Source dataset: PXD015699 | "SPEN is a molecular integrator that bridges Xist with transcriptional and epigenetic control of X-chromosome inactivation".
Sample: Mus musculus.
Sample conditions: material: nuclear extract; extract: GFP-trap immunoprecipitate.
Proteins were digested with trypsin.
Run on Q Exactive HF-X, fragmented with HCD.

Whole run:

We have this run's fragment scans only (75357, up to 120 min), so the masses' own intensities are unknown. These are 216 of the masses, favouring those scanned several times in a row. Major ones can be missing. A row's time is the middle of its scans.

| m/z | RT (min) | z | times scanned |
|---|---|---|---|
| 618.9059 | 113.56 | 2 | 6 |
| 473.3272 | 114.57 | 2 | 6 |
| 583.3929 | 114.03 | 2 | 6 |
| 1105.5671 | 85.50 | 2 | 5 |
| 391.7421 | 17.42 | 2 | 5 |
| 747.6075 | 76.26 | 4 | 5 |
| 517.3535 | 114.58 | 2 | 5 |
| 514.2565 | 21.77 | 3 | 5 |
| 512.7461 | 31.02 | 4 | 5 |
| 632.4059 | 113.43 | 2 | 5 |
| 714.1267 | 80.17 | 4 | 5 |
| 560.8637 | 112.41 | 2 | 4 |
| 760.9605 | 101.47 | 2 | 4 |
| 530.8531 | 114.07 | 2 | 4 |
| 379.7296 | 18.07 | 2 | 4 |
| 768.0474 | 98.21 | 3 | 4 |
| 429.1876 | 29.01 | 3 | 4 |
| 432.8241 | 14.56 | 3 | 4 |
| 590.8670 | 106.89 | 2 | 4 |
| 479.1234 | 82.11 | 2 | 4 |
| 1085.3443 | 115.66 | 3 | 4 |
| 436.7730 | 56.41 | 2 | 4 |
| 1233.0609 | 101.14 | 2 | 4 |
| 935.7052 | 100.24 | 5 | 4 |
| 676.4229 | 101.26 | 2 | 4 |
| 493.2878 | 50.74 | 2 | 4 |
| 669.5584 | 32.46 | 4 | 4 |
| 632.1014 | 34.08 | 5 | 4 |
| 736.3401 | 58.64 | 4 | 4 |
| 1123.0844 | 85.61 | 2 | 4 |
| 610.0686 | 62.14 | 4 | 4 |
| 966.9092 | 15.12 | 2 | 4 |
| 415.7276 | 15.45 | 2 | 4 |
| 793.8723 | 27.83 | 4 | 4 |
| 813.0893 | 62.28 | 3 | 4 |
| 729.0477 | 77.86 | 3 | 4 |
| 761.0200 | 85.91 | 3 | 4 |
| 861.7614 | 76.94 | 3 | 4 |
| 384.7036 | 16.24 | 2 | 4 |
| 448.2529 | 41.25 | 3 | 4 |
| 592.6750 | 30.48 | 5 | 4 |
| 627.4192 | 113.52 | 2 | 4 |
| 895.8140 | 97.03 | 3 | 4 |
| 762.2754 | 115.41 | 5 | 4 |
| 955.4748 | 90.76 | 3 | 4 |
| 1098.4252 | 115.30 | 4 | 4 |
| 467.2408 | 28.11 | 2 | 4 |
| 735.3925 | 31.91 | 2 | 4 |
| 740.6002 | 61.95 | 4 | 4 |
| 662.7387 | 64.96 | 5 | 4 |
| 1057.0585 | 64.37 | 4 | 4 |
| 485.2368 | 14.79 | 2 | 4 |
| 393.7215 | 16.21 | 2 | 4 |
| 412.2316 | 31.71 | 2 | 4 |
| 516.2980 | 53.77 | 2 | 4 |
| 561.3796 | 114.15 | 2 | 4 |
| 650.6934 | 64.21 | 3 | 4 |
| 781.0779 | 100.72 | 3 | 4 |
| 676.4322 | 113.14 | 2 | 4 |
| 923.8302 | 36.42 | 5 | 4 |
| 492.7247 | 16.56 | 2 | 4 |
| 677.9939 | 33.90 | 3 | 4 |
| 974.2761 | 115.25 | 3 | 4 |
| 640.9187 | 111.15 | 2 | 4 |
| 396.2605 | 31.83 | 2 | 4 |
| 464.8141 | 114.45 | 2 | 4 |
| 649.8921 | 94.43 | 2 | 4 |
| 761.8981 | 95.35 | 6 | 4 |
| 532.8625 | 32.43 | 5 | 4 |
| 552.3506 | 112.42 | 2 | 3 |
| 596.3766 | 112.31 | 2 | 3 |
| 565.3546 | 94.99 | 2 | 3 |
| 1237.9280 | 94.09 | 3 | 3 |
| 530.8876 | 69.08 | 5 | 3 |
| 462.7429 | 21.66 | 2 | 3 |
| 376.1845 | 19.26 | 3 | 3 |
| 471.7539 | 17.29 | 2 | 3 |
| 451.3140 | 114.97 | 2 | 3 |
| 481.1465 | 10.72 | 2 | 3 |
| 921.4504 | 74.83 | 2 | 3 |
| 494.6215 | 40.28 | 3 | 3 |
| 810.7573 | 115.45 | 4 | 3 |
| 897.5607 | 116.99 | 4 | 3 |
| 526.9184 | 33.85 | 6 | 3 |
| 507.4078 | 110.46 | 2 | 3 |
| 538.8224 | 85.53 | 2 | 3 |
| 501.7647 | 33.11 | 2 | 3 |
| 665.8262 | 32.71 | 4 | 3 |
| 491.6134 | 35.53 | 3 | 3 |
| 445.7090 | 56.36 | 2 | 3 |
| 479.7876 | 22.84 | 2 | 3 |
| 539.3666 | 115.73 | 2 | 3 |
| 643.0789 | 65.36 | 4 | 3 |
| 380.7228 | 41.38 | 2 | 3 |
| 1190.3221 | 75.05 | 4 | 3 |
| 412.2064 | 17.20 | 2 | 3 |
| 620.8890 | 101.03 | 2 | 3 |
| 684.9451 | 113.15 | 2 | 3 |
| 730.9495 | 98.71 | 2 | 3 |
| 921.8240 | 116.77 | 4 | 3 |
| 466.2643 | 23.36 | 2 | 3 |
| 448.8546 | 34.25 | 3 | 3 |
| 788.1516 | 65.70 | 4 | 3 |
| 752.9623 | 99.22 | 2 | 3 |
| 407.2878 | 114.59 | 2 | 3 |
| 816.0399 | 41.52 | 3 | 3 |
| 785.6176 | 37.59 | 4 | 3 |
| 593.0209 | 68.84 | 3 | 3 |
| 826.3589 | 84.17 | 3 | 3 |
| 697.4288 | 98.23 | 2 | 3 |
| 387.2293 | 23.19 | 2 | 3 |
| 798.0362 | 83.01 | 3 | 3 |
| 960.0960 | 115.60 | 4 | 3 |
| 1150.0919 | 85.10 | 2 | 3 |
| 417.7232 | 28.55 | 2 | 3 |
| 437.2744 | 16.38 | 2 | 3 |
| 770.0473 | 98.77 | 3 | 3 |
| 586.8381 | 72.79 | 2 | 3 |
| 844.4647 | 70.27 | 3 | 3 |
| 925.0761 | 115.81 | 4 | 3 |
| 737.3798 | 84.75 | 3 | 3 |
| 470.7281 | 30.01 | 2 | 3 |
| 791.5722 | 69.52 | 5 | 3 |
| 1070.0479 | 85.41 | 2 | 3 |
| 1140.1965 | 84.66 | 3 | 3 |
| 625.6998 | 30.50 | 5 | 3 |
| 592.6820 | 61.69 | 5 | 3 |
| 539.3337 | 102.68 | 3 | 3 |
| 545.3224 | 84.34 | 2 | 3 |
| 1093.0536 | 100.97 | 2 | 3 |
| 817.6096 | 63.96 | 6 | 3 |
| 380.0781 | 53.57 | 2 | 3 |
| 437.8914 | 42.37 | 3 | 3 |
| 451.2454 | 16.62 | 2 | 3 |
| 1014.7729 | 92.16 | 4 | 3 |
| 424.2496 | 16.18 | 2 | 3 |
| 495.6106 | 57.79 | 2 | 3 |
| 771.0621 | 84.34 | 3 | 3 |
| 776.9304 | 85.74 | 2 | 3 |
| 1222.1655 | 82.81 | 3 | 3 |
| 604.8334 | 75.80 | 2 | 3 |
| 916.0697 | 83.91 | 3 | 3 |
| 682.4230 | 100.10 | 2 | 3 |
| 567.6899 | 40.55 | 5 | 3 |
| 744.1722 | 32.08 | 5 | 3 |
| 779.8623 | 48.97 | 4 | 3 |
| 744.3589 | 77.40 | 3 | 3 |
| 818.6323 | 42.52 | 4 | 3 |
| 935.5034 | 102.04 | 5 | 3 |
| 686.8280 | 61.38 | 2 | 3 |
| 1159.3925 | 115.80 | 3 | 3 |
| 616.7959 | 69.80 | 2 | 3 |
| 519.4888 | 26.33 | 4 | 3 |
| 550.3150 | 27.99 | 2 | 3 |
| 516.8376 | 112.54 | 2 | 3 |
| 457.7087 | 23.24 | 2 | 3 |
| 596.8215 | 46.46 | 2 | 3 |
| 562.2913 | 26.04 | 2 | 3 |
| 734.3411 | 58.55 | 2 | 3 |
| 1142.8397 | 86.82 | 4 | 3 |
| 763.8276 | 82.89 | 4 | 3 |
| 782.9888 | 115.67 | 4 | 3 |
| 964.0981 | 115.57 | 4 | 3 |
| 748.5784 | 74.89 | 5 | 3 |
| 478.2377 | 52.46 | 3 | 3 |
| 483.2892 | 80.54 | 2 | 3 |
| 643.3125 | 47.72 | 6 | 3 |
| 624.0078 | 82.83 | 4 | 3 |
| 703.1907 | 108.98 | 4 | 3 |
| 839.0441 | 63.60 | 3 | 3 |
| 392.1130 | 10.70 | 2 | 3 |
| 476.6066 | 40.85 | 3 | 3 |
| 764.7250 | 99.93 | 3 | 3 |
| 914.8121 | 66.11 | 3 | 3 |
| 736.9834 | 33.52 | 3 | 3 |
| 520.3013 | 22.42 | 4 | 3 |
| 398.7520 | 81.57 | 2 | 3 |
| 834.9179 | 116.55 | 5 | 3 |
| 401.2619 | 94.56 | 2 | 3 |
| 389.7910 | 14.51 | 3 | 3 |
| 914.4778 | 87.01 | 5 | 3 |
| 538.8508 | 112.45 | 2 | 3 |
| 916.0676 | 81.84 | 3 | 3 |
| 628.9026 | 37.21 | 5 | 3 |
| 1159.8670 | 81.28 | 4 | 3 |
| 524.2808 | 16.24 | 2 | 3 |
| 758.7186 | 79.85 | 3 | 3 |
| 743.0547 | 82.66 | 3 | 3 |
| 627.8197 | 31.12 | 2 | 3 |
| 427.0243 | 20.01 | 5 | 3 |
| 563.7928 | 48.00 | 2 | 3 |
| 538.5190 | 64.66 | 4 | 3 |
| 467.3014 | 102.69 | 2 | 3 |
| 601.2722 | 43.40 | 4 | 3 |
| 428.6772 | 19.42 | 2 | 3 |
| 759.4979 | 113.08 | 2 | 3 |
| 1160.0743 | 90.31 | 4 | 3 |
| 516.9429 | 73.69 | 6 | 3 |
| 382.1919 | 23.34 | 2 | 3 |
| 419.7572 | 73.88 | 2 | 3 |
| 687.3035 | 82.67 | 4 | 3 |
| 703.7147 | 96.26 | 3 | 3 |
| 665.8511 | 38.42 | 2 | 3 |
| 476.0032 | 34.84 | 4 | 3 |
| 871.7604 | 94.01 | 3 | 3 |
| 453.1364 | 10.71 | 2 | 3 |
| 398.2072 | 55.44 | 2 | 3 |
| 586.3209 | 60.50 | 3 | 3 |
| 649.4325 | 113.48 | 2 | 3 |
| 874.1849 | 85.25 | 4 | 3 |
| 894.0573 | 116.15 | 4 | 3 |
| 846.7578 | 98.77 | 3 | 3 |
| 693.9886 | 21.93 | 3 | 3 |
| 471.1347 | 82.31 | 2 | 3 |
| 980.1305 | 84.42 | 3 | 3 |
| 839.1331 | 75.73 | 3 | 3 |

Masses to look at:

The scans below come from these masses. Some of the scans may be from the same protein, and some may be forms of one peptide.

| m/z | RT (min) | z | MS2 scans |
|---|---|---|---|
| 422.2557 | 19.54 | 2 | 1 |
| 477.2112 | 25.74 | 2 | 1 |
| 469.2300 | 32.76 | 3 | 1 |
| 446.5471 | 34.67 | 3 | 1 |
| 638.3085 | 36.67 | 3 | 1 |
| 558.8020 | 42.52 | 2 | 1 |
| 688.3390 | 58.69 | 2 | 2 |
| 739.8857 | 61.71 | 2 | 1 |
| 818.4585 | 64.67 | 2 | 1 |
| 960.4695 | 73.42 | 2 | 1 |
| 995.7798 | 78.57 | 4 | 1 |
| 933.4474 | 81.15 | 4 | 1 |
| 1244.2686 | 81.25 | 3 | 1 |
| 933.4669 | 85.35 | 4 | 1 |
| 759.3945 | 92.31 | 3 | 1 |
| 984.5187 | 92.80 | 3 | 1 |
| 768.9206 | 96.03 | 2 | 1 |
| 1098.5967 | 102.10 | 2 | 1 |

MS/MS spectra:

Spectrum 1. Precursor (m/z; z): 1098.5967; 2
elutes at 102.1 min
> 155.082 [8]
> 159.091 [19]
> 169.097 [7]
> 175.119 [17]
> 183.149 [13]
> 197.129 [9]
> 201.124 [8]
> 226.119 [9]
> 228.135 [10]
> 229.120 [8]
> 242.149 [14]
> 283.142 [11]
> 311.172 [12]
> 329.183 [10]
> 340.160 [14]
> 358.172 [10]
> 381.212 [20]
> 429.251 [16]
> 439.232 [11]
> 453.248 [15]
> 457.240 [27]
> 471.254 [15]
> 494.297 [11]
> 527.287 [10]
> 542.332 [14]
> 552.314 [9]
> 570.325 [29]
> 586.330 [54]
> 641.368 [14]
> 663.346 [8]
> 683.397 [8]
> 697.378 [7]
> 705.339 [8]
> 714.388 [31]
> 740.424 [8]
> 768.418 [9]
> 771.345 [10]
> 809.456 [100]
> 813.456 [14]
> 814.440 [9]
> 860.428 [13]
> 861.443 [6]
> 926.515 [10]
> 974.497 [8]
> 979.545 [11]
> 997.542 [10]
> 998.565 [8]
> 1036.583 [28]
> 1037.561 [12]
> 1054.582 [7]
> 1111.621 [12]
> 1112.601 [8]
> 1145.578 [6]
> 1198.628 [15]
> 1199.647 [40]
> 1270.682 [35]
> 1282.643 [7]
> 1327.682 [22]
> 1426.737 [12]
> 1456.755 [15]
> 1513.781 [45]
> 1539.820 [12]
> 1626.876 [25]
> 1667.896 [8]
Fragment matches: 159.09: imm. W, 169.10: PA internal, 201.12: y2-NH3, 228.14: GGI internal, 242.15: b3, 311.17: b4-H2O, 329.18: b4, 381.21: y3, 429.25: IPAF internal, 439.23: b6-H2O, 457.24: b6, 494.30: y4, 542.33: a7, 552.31: b7-H2O, 570.33: b7, 641.37: y5, 663.35: PAFIYA internal, 740.42: b9, 809.46: y7, 926.52: b10, 997.54: b11, 1036.58: y10, 1199.65: y11, 1270.68: y12, 1456.76: y13, 1513.78: y14, 1626.88: y15
Best hit: AAVSAGIIGWAYGGIPAFIYAK
Match confidence: 99%
Could also be: n/a

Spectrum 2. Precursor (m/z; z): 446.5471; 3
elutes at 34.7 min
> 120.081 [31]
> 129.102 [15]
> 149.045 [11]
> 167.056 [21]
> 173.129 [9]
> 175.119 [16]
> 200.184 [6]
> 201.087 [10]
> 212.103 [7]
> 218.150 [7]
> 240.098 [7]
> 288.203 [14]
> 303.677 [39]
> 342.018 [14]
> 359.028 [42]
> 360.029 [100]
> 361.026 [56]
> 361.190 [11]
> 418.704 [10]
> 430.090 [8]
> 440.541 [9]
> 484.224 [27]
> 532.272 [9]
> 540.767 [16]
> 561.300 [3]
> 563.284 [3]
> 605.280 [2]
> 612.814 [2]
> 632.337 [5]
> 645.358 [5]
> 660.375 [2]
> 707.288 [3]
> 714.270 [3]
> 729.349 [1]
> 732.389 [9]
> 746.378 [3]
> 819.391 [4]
Fragment matches: 120.08: imm. F, 175.12: y1, 240.10: b2-H2O, 303.68: y4^2, 361.19: y5^2, 418.70: y6^2, 440.54: precursor-H2O^3, 484.22: y7^2, 540.77: y8^2, 714.27: b6-H2O
Best hit: QEIMDDQRFR
Match confidence: 99%
Could also be: n/a

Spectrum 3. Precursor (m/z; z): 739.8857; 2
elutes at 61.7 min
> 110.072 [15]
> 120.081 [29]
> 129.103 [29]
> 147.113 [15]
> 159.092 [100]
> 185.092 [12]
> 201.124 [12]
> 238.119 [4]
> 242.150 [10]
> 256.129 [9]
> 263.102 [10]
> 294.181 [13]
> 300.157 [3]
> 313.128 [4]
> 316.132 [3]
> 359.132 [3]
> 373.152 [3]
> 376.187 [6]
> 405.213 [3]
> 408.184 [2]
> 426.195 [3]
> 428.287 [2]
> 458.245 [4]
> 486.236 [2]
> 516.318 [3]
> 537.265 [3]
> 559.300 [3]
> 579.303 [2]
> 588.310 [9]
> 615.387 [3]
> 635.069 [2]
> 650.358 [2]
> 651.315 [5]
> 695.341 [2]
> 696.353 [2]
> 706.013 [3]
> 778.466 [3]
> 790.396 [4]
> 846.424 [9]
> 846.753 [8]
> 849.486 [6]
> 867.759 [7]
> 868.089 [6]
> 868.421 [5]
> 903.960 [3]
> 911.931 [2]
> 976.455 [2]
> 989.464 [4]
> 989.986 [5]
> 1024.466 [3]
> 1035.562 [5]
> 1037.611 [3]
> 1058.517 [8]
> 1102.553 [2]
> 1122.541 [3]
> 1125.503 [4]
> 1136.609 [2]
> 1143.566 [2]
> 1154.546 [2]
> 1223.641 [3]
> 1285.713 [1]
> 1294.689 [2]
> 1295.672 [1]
Fragment matches: 129.10: y1-H2O, 147.11: y1, 159.09: imm. W, 185.09: b2, 238.12: b3-H2O, 256.13: b3, 426.20: b5-H2O, 516.32: y4, 615.39: y5, 849.49: y7, 1035.56: y8, 1136.61: y9, 1223.64: y10, 1294.69: y11
Best hit: SPASTWAYVQQLK
Match confidence: 99%
Could also be: n/a

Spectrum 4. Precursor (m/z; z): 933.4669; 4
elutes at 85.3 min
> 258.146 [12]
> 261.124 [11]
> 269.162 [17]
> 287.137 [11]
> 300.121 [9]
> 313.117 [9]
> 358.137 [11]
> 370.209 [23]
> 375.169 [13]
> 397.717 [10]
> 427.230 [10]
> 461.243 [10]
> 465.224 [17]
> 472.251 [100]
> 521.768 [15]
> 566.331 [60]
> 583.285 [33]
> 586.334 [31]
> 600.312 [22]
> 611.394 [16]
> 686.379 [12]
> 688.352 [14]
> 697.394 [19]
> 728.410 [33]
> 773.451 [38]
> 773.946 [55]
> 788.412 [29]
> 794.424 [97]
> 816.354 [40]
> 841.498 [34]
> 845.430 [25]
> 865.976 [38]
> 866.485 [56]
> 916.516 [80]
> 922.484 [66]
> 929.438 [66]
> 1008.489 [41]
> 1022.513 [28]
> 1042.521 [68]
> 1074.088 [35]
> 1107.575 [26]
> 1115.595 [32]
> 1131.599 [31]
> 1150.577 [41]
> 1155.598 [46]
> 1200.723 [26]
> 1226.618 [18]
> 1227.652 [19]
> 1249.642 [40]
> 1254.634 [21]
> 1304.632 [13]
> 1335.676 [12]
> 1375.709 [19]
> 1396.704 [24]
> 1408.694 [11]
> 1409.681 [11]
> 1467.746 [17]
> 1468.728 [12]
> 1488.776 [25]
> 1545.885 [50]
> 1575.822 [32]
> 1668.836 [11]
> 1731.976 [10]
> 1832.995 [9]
Fragment matches: 269.16: y2, 300.12: SPD internal, 370.21: y3, 375.17: PYN internal, 397.72: y7^2, 461.24: SPYL internal, 566.33: y5, 688.35: b12^2, 697.39: b6, 788.41: b14^2, 794.42: y7, 922.48: y9, 1115.60: b10, 1304.63: b24-NH3^2, 1375.71: b12, 1488.78: b13, 1575.82: b14, 1668.84: y16
Best hit: LQGELRPSFSPYLSPDSSTPYNTSLAGAPMPVTHL
Match confidence: 90%
Could also be: n/a

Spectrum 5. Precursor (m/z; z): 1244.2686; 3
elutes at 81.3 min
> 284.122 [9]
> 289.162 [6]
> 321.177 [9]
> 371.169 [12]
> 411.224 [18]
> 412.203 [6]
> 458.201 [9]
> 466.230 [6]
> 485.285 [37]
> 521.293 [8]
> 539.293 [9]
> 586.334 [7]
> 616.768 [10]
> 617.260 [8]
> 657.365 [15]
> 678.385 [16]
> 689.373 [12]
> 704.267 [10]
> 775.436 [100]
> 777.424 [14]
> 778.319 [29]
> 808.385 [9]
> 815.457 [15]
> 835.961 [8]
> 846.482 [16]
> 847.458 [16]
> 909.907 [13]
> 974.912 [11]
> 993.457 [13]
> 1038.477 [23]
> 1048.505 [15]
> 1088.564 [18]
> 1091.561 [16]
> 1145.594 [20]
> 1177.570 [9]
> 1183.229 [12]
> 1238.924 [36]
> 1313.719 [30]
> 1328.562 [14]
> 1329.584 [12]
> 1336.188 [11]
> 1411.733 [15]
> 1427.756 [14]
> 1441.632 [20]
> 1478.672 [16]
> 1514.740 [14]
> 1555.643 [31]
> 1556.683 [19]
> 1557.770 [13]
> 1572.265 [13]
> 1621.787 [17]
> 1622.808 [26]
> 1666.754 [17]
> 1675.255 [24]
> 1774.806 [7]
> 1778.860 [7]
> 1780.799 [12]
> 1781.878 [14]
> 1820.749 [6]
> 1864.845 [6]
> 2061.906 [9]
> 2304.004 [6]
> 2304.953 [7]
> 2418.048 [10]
Fragment matches: 371.17: b3, 411.22: y3, 458.20: b4, 539.29: PKNQA internal, 657.37: y12^2, 678.39: y6, 704.27: b6, 775.44: y7, 846.48: y8, 974.91: b17^2, 1088.56: y10, 1145.59: y21^2, 1313.72: y12, 1328.56: b11, 1336.19: y24^2, 1427.76: y13, 1441.63: b12, 1478.67: b26^2, 1820.75: b15, 2061.91: b18, 2304.00: b20, 2418.05: b21
Best hit: SPWSMDENLMHISYEAGILENPKNQAPPGLYTK
Match confidence: 99%
Could also be: n/a

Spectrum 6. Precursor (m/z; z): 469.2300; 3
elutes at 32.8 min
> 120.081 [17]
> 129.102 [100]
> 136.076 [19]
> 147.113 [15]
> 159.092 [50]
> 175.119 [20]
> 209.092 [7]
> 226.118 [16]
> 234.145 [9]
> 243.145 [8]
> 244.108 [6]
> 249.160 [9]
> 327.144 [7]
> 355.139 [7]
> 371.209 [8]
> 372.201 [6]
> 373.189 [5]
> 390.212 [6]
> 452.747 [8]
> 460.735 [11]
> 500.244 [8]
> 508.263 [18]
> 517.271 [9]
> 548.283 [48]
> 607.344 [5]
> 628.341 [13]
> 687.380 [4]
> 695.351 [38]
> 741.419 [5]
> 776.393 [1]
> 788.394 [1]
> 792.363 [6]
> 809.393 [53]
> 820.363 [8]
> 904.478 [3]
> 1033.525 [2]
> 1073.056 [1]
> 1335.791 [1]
Fragment matches: 129.10: y1-H2O, 136.08: imm. Y, 147.11: y1, 159.09: imm. W, 234.15: y2, 355.14: b3-H2O, 371.21: y3, 452.75: y7^2, 500.24: y4, 508.26: y8-H2O^2, 517.27: y8^2, 628.34: y5, 741.42: y6, 904.48: y7, 1033.53: y8
Best hit: EGWEYLKEHSK
Match confidence: 99%
Could also be: n/a
Likely also present: KNFPFER, 2+, precursor 469.25. Ions: 175.12: y1, 243.15: b2, 390.21: b3, 548.28: y4, 695.35: y5, 809.39: y6

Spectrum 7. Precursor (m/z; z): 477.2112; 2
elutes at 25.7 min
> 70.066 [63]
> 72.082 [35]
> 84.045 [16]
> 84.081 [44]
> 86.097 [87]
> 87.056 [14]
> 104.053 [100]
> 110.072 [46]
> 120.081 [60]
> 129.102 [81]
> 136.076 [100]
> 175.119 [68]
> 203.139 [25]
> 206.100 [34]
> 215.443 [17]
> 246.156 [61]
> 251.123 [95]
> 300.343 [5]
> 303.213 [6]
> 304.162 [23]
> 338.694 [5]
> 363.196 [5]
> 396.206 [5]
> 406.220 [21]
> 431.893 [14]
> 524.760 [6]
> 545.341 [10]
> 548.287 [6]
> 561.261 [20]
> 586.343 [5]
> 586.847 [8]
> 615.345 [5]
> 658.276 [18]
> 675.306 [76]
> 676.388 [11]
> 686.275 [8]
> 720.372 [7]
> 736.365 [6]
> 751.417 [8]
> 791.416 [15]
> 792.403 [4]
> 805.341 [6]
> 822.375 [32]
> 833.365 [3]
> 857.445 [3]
Fragment matches: 84.05: imm. E-H2O, 87.06: imm. N, 104.05: imm. M, 120.08: imm. F, 175.12: y1, 251.12: a2, 304.16: y2, 561.26: y4, 658.28: y5-NH3, 675.31: y5, 805.34: y6-NH3, 822.38: y6
Best hit: MFNQEER
Match confidence: 99%
Could also be: n/a

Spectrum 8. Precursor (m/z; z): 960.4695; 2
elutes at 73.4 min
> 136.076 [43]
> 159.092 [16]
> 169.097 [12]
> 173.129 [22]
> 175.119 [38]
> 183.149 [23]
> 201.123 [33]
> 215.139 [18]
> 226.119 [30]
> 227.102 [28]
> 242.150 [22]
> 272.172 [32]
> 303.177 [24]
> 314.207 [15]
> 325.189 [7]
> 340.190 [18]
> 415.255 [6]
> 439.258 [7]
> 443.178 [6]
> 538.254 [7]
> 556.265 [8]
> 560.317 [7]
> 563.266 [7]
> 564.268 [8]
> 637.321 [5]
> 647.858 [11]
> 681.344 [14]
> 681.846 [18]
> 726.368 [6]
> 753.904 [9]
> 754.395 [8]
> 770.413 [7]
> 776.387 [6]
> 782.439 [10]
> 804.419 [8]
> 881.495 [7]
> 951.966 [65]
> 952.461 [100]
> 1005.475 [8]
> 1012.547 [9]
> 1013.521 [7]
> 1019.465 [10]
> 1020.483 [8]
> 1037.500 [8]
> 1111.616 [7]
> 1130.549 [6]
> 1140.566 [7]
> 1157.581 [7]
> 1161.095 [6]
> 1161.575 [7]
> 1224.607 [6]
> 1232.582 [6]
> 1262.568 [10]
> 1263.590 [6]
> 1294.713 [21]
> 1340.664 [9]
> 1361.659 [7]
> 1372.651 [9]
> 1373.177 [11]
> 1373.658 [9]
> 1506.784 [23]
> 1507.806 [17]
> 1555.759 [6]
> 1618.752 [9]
Fragment matches: 175.12: y1, 303.18: y2, 563.27: y4, 681.34: y11^2, 681.85: y11^2 iso1, 951.97: precursor-NH3^2, 952.46: precursor-NH3^2 iso1, 1005.48: y8, 1140.57: b10-NH3, 1157.58: b10, 1161.58: y9, 1340.66: b12-NH3, 1361.66: y11
Best hit: QMLADISRLEAEMEQR
Match confidence: 90%
Could also be: n/a
Likely also present: TVITPDPNLSIDQVGVPR, 2+, precursor 961.02. Ions: 201.12: b2, 272.17: y2, 314.21: b3, 415.26: b4, 770.41: y7, 1294.71: y12, 1506.78: y14

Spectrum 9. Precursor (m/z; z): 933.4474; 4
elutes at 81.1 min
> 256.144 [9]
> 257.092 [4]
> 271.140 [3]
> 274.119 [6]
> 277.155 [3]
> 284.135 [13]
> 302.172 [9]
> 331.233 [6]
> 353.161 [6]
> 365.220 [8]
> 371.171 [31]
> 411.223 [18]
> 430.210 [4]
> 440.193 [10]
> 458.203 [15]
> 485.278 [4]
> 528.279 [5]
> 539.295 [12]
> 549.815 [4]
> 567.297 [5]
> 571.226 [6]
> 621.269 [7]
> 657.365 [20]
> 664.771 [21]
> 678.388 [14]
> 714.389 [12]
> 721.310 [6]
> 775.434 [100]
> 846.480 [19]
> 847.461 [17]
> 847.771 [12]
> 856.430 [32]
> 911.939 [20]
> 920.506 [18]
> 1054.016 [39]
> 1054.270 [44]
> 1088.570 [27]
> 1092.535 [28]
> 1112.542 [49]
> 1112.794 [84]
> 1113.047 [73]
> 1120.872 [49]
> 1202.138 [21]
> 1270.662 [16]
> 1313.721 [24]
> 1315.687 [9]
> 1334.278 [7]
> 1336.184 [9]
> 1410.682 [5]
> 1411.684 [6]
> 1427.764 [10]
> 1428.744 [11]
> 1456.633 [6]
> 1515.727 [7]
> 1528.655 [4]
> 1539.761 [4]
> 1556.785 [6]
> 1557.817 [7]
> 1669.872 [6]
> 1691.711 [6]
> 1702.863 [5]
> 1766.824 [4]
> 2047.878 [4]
Same neutral mass as scan 5, at another charge and at about the same time. Shared peaks include scan 5's y6, y7, y8, y10, y12, y12^2, y13 and y24^2.
Fragment matches: 274.12: WS internal, 277.16: LY internal, 353.16: b3-H2O, 365.22: PPGL internal, 371.17: b3, 411.22: y3, 430.21: a4, 440.19: b4-H2O, 458.20: b4, 528.28: PPGLY internal, 539.30: PKNQA internal, 571.23: b5-H2O, 657.37: y12^2, 664.77: b11^2, 678.39: y6, 714.39: y13^2, 721.31: b12^2, 775.43: y7, 846.48: y8, 920.51: y17^2, 1088.57: y10, 1120.87: y30^3, 1202.14: y22^2, 1270.66: y23^2, 1313.72: y12, 1336.18: y24^2, 1427.76: y13, 1528.66: b13, 1539.76: y14-NH3, 1556.79: y14, 1669.87: y15, 1691.71: b14
Best hit: SPWSMDENLMHISYEAGILENPKNQAPPGLYTK
Match confidence: 90%
Could also be: n/a

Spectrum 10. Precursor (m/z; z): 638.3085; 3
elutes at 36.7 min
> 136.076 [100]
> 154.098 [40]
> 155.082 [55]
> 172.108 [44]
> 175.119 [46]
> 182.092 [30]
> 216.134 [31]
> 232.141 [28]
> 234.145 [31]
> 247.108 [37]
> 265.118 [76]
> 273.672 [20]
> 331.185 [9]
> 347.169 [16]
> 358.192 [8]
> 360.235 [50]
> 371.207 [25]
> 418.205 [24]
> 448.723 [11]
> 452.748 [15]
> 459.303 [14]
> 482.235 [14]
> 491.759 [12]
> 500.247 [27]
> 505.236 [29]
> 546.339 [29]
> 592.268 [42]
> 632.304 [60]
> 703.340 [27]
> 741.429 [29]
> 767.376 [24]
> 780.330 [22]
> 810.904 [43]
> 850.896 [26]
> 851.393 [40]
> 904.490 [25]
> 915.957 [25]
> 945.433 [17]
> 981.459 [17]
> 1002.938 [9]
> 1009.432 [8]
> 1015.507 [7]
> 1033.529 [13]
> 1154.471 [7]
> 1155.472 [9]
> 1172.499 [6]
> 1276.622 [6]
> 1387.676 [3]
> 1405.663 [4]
Against scan 6, the neutral mass is about 507.24 Da heavier. Shared peaks include that scan's y2, y3, y4, y6, y7, y7^2 and y8.
Fragment matches: 136.08: imm. Y, 216.13: y2-H2O, 234.15: y2, 265.12: a2, 371.21: y3, 452.75: y7^2, 482.24: y4-H2O, 500.25: y4, 632.30: precursor-H2O^3, 703.34: y11^2, 741.43: y6, 767.38: y12^2, 810.90: y13^2, 904.49: y7, 1009.43: b8, 1015.51: y8-H2O, 1033.53: y8, 1154.47: b9-H2O, 1155.47: b9-NH3, 1172.50: b9, 1276.62: y10, 1387.68: y11-H2O, 1405.66: y11
Best hit: EYSKEGWEYLKEHSK
Match confidence: 99%
Could also be: n/a

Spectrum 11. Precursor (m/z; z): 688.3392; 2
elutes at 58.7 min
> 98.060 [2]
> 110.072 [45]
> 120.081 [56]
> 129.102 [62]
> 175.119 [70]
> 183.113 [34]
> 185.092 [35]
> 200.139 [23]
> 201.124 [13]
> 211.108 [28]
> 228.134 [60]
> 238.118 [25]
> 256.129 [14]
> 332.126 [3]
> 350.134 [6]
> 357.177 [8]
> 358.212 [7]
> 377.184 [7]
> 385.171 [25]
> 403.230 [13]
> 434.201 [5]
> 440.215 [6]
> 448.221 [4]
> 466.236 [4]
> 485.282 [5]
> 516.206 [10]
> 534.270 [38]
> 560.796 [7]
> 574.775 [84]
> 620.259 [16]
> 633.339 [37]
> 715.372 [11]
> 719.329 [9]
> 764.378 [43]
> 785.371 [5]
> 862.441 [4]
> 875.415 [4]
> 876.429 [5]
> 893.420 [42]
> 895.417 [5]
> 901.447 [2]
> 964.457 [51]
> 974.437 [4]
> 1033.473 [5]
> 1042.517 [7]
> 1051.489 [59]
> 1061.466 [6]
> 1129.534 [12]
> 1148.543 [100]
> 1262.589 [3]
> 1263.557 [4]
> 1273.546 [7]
Fragment matches: 175.12: y1, 185.09: PS internal, 200.14: a2, 211.11: b2-NH3, 228.13: b2, 238.12: PSA-H2O internal, 256.13: PSA internal, 332.13: AEM internal, 385.17: PSAE internal, 403.23: y3, 534.27: y4, 574.78: y10^2, 633.34: y5, 764.38: y6, 875.42: y7-H2O, 893.42: y7, 964.46: y8, 1033.47: y9-H2O, 1051.49: y9, 1148.54: y10, 1262.59: y11
Best hit: INPSAEMVMIDR
Match confidence: 99%
Could also be: n/a

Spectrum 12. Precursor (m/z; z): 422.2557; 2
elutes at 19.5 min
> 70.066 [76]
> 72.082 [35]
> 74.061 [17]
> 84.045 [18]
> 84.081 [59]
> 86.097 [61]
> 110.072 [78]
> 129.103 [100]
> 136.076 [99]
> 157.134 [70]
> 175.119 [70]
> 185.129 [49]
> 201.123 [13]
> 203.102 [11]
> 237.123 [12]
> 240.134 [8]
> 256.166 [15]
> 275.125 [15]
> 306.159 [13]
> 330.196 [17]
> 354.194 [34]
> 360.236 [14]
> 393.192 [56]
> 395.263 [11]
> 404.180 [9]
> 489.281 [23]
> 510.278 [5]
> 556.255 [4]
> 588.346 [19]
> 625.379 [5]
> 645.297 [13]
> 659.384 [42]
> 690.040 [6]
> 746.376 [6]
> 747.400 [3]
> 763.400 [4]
Fragment matches: 72.08: imm. V, 84.05: imm. E-H2O, 84.08: imm. K-NH3, 86.10: imm. L/I, 157.13: a2, 175.12: y1, 185.13: b2, 256.17: b3, 330.20: y6^2, 360.24: y3, 489.28: y4, 588.35: y5, 659.38: y6
Best hit: ALAVEGKR
Match confidence: 90%
Could also be: n/a

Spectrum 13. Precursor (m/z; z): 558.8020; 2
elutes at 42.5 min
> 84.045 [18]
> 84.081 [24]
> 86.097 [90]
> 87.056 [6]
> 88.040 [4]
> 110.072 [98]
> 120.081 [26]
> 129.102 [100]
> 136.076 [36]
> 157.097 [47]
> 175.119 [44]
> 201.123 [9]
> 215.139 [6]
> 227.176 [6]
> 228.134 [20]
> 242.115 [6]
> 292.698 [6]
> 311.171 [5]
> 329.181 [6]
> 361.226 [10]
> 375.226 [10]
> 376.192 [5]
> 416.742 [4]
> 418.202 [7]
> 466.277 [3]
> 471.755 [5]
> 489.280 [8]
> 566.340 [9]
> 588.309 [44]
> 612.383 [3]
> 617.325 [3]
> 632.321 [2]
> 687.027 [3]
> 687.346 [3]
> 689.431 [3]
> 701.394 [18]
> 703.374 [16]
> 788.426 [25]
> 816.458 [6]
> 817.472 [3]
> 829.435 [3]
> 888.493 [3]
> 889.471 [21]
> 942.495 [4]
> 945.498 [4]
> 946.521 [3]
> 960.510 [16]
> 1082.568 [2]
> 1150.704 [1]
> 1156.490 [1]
Fragment matches: 84.05: imm. E-H2O, 86.10: imm. L/I, 87.06: imm. N, 129.10: a2, 157.10: b2, 175.12: y1, 201.12: SL internal, 228.13: b3, 311.17: b4-H2O, 329.18: b4, 418.20: y3, 471.76: y9-H2O^2, 588.31: y5, 701.39: y6, 788.43: y7, 889.47: y8, 942.50: b10, 960.51: y9
Best hit: GVATSLGLNER
Match confidence: 99%
Could also be: n/a

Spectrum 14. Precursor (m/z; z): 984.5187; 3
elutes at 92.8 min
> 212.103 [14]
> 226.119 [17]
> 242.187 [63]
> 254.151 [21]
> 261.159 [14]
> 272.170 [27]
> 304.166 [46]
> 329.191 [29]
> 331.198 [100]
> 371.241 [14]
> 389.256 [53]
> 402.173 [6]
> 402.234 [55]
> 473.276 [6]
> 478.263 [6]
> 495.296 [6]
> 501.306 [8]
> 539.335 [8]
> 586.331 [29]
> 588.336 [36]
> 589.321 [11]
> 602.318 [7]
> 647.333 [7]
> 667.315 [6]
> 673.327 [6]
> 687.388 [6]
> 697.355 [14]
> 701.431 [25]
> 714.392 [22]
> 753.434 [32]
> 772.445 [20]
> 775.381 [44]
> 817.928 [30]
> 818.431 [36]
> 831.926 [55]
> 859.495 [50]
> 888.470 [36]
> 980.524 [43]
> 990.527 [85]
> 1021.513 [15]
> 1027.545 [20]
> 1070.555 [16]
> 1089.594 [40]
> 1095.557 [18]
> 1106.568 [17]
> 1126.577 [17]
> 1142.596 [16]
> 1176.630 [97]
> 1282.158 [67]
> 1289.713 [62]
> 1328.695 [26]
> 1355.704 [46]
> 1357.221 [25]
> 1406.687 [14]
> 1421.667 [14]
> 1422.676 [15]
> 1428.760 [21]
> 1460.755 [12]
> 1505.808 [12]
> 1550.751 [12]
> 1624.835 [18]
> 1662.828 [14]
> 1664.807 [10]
Fragment matches: 212.10: PN internal, 242.19: b2, 331.20: y3, 371.24: b3-H2O, 389.26: b3, 402.23: y4, 501.31: y5, 588.34: y6, 701.43: y7, 772.45: y8, 775.38: b13^2, 831.93: b14^2, 859.50: y9, 888.47: b15^2, 990.53: y10, 1089.59: y11, 1176.63: y12, 1282.16: y24^2, 1289.71: y13, 1355.70: y25^2, 1662.83: b14
Best hit: IKFPNFRDSWNSGIISVMSALSVAPSK
Match confidence: 99%
Could also be: n/a

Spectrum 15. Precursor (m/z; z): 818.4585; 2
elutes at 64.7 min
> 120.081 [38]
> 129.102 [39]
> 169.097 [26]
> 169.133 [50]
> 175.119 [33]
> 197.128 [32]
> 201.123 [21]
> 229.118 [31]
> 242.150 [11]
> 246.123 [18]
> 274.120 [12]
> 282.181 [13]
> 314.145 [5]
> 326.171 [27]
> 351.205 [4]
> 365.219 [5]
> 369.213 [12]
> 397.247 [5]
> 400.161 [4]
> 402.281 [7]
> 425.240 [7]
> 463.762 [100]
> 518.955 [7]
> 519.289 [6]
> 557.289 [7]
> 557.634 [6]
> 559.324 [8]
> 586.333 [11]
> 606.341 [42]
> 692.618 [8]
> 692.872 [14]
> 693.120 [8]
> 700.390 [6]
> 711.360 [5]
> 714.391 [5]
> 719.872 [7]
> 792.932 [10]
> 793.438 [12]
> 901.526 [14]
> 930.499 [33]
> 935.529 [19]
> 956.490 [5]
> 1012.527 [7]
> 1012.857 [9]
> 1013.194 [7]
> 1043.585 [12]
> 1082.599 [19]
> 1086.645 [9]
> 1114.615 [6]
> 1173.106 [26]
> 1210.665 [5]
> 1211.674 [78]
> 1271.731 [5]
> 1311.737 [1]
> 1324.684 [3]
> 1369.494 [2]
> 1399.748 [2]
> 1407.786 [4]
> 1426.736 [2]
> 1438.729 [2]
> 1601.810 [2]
Fragment matches: 175.12: y1, 201.12: a2, 229.12: b2, 242.15: LGA internal, 282.18: PAI internal, 326.17: b3, 365.22: PVPA internal, 369.21: PAIS internal, 397.25: a4, 425.24: b4, 606.34: y13^2, 793.44: b8, 930.50: y10, 1043.59: y11, 1114.62: y12, 1211.67: y13, 1407.79: y15
Best hit: VEPVPAISPATLGAASR
Match confidence: 99%
Could also be: n/a

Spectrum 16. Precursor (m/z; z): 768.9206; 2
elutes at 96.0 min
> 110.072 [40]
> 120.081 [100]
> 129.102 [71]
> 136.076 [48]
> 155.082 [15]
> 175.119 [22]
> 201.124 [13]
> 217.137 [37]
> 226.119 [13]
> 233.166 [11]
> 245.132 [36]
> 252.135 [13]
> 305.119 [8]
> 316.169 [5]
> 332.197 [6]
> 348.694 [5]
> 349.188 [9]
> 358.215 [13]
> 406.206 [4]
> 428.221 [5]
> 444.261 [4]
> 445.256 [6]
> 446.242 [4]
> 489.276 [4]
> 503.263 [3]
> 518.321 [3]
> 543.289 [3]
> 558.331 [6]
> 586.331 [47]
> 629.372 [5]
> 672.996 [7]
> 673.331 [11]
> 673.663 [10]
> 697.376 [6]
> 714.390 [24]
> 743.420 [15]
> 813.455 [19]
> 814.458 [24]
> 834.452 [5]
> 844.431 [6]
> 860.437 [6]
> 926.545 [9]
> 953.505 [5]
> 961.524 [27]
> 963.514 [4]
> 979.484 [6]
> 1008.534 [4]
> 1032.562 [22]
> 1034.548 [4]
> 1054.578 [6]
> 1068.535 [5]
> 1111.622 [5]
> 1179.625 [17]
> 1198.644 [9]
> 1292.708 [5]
Fragment matches: 120.08: imm. F, 175.12: y1, 217.14: a2, 245.13: b2, 332.20: LFA internal, 358.22: b3, 428.22: y4-NH3, 445.26: y4, 558.33: y5, 629.37: y6, 743.42: y7, 814.46: y8, 961.52: y9, 1032.56: y10, 1179.63: y11, 1292.71: y12
Best hit: MLLFAFANALAQAR
Match confidence: 99%
Could also be: n/a

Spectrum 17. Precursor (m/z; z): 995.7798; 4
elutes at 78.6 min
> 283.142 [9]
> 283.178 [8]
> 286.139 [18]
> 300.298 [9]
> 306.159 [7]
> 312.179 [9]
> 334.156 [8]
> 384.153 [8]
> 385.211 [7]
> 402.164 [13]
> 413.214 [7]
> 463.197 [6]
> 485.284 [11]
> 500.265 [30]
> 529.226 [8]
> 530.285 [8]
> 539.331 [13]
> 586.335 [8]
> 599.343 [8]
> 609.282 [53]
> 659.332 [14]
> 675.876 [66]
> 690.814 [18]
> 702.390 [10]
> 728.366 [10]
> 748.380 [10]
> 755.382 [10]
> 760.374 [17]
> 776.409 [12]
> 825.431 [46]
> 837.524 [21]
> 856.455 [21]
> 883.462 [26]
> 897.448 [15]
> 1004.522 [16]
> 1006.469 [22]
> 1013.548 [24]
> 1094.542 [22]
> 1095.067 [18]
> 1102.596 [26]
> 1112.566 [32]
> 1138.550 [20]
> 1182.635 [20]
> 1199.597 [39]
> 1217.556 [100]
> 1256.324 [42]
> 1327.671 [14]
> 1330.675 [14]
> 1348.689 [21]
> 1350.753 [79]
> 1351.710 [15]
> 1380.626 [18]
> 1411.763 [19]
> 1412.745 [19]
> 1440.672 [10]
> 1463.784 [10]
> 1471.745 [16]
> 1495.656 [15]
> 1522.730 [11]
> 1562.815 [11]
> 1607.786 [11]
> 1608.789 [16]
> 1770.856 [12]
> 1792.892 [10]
Fragment matches: 286.14: PST internal, 306.16: y2, 413.21: y7^2, 500.27: b5, 599.34: y5, 728.37: y6, 825.43: y7, 856.46: b8, 1004.52: y28^3, 1094.54: y10-H2O, 1112.57: y10, 1199.60: y11, 1348.69: y25-NH3^2, 1411.76: y13, 1562.82: y29^2
Best hit: TIPSTQDLLSPNRGELQGVPQSHILVSSLSPEVPPMR
Match confidence: 90%
Could also be: n/a

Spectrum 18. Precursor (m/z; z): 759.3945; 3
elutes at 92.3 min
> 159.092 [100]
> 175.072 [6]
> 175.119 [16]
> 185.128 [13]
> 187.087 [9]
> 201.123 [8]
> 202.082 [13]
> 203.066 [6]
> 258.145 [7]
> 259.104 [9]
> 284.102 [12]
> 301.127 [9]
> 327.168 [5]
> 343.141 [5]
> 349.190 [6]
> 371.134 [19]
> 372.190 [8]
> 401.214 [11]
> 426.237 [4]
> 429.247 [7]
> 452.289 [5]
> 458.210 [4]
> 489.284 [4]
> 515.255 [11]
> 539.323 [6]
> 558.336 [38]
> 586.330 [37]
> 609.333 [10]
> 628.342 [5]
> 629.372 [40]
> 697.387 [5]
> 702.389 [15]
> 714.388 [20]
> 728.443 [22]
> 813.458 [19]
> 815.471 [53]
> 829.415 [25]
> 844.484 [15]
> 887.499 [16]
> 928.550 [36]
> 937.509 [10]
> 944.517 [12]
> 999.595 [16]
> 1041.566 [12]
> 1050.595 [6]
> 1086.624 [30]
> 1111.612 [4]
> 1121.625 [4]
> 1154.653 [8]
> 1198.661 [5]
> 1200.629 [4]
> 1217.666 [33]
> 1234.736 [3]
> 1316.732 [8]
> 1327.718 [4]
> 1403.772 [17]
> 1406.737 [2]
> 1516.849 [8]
Fragment matches: 159.09: imm. W, 175.07: a2, 175.12: y1, 185.13: AL internal, 201.12: IS internal, 202.08: NS internal, 203.07: b2, 258.15: SGI internal, 259.10: NSG internal, 301.13: WN internal, 371.13: b3-H2O, 372.19: NSGI internal, 558.34: y5, 609.33: y12^2, 629.37: y6, 702.39: y14^2, 728.44: y7, 815.47: y8, 887.50: y18^2, 928.55: y9, 944.52: y19^2, 999.60: y10, 1086.62: y11, 1200.63: y12-NH3, 1217.67: y12, 1316.73: y13, 1403.77: y14, 1516.85: y15
Best hit: DSWNSGIISVMSALSVAPSKAR
Match confidence: 99%
Could also be: n/a

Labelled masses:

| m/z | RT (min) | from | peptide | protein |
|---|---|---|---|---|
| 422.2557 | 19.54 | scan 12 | ALAVEGKR | Sptbn1 |
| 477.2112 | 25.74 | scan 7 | MFNQEER | Bicral |
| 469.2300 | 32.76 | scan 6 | EGWEYLKEHSK | Micos13 |
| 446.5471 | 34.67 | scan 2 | QEIMDDQRFR | Esf1 |
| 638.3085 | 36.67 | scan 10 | EYSKEGWEYLKEHSK | Micos13 |
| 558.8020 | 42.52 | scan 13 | GVATSLGLNER | Rapgef3 |
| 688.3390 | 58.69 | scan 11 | INPSAEMVMIDR | Bicral |
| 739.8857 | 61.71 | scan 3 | SPASTWAYVQQLK | Rapgef3 |
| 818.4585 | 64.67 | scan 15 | VEPVPAISPATLGAASR | Foxk2 |
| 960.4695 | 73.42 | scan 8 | QMLADISRLEAEMEQR | Otud6a |
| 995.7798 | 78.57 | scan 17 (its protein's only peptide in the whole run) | TIPSTQDLLSPNRGELQGVPQSHILVSSLSPEVPPMR | Rassf7 (rests on one peptide) |
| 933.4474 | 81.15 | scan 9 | SPWSMDENLMHISYEAGILENPKNQAPPGLYTK | Ass1 |
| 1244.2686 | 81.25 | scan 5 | SPWSMDENLMHISYEAGILENPKNQAPPGLYTK | Ass1 |
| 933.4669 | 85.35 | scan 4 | LQGELRPSFSPYLSPDSSTPYNTSLAGAPMPVTHL | Sox15 |
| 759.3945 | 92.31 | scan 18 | DSWNSGIISVMSALSVAPSKAR | Micos13 |
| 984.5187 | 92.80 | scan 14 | IKFPNFRDSWNSGIISVMSALSVAPSK | Micos13 |
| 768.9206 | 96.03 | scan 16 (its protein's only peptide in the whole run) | MLLFAFANALAQAR | Mrpl37 (rests on one peptide) |
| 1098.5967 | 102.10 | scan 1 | AAVSAGIIGWAYGGIPAFIYAK | Timmdc1 |

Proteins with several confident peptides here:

- Scans 3 and 13: 2 peptides of Rap guanine nucleotide exchange factor 3 (Rapgef3, Q8VCC8). These scans cover residues 622-632 and 889-901 of its 918 residues.
- Scans 6, 10, 14 and 18: 4 peptides of MICOS complex subunit MIC13 (Micos13, Q8R404). These scans cover residues 76-119 of its 119 residues.
- Scans 7 and 11: 2 peptides of BRD4-interacting chromatin-remodeling complex-associated protein-like (Bicral, Q8CHH5). These scans cover residues 782-800 of its 1074 residues.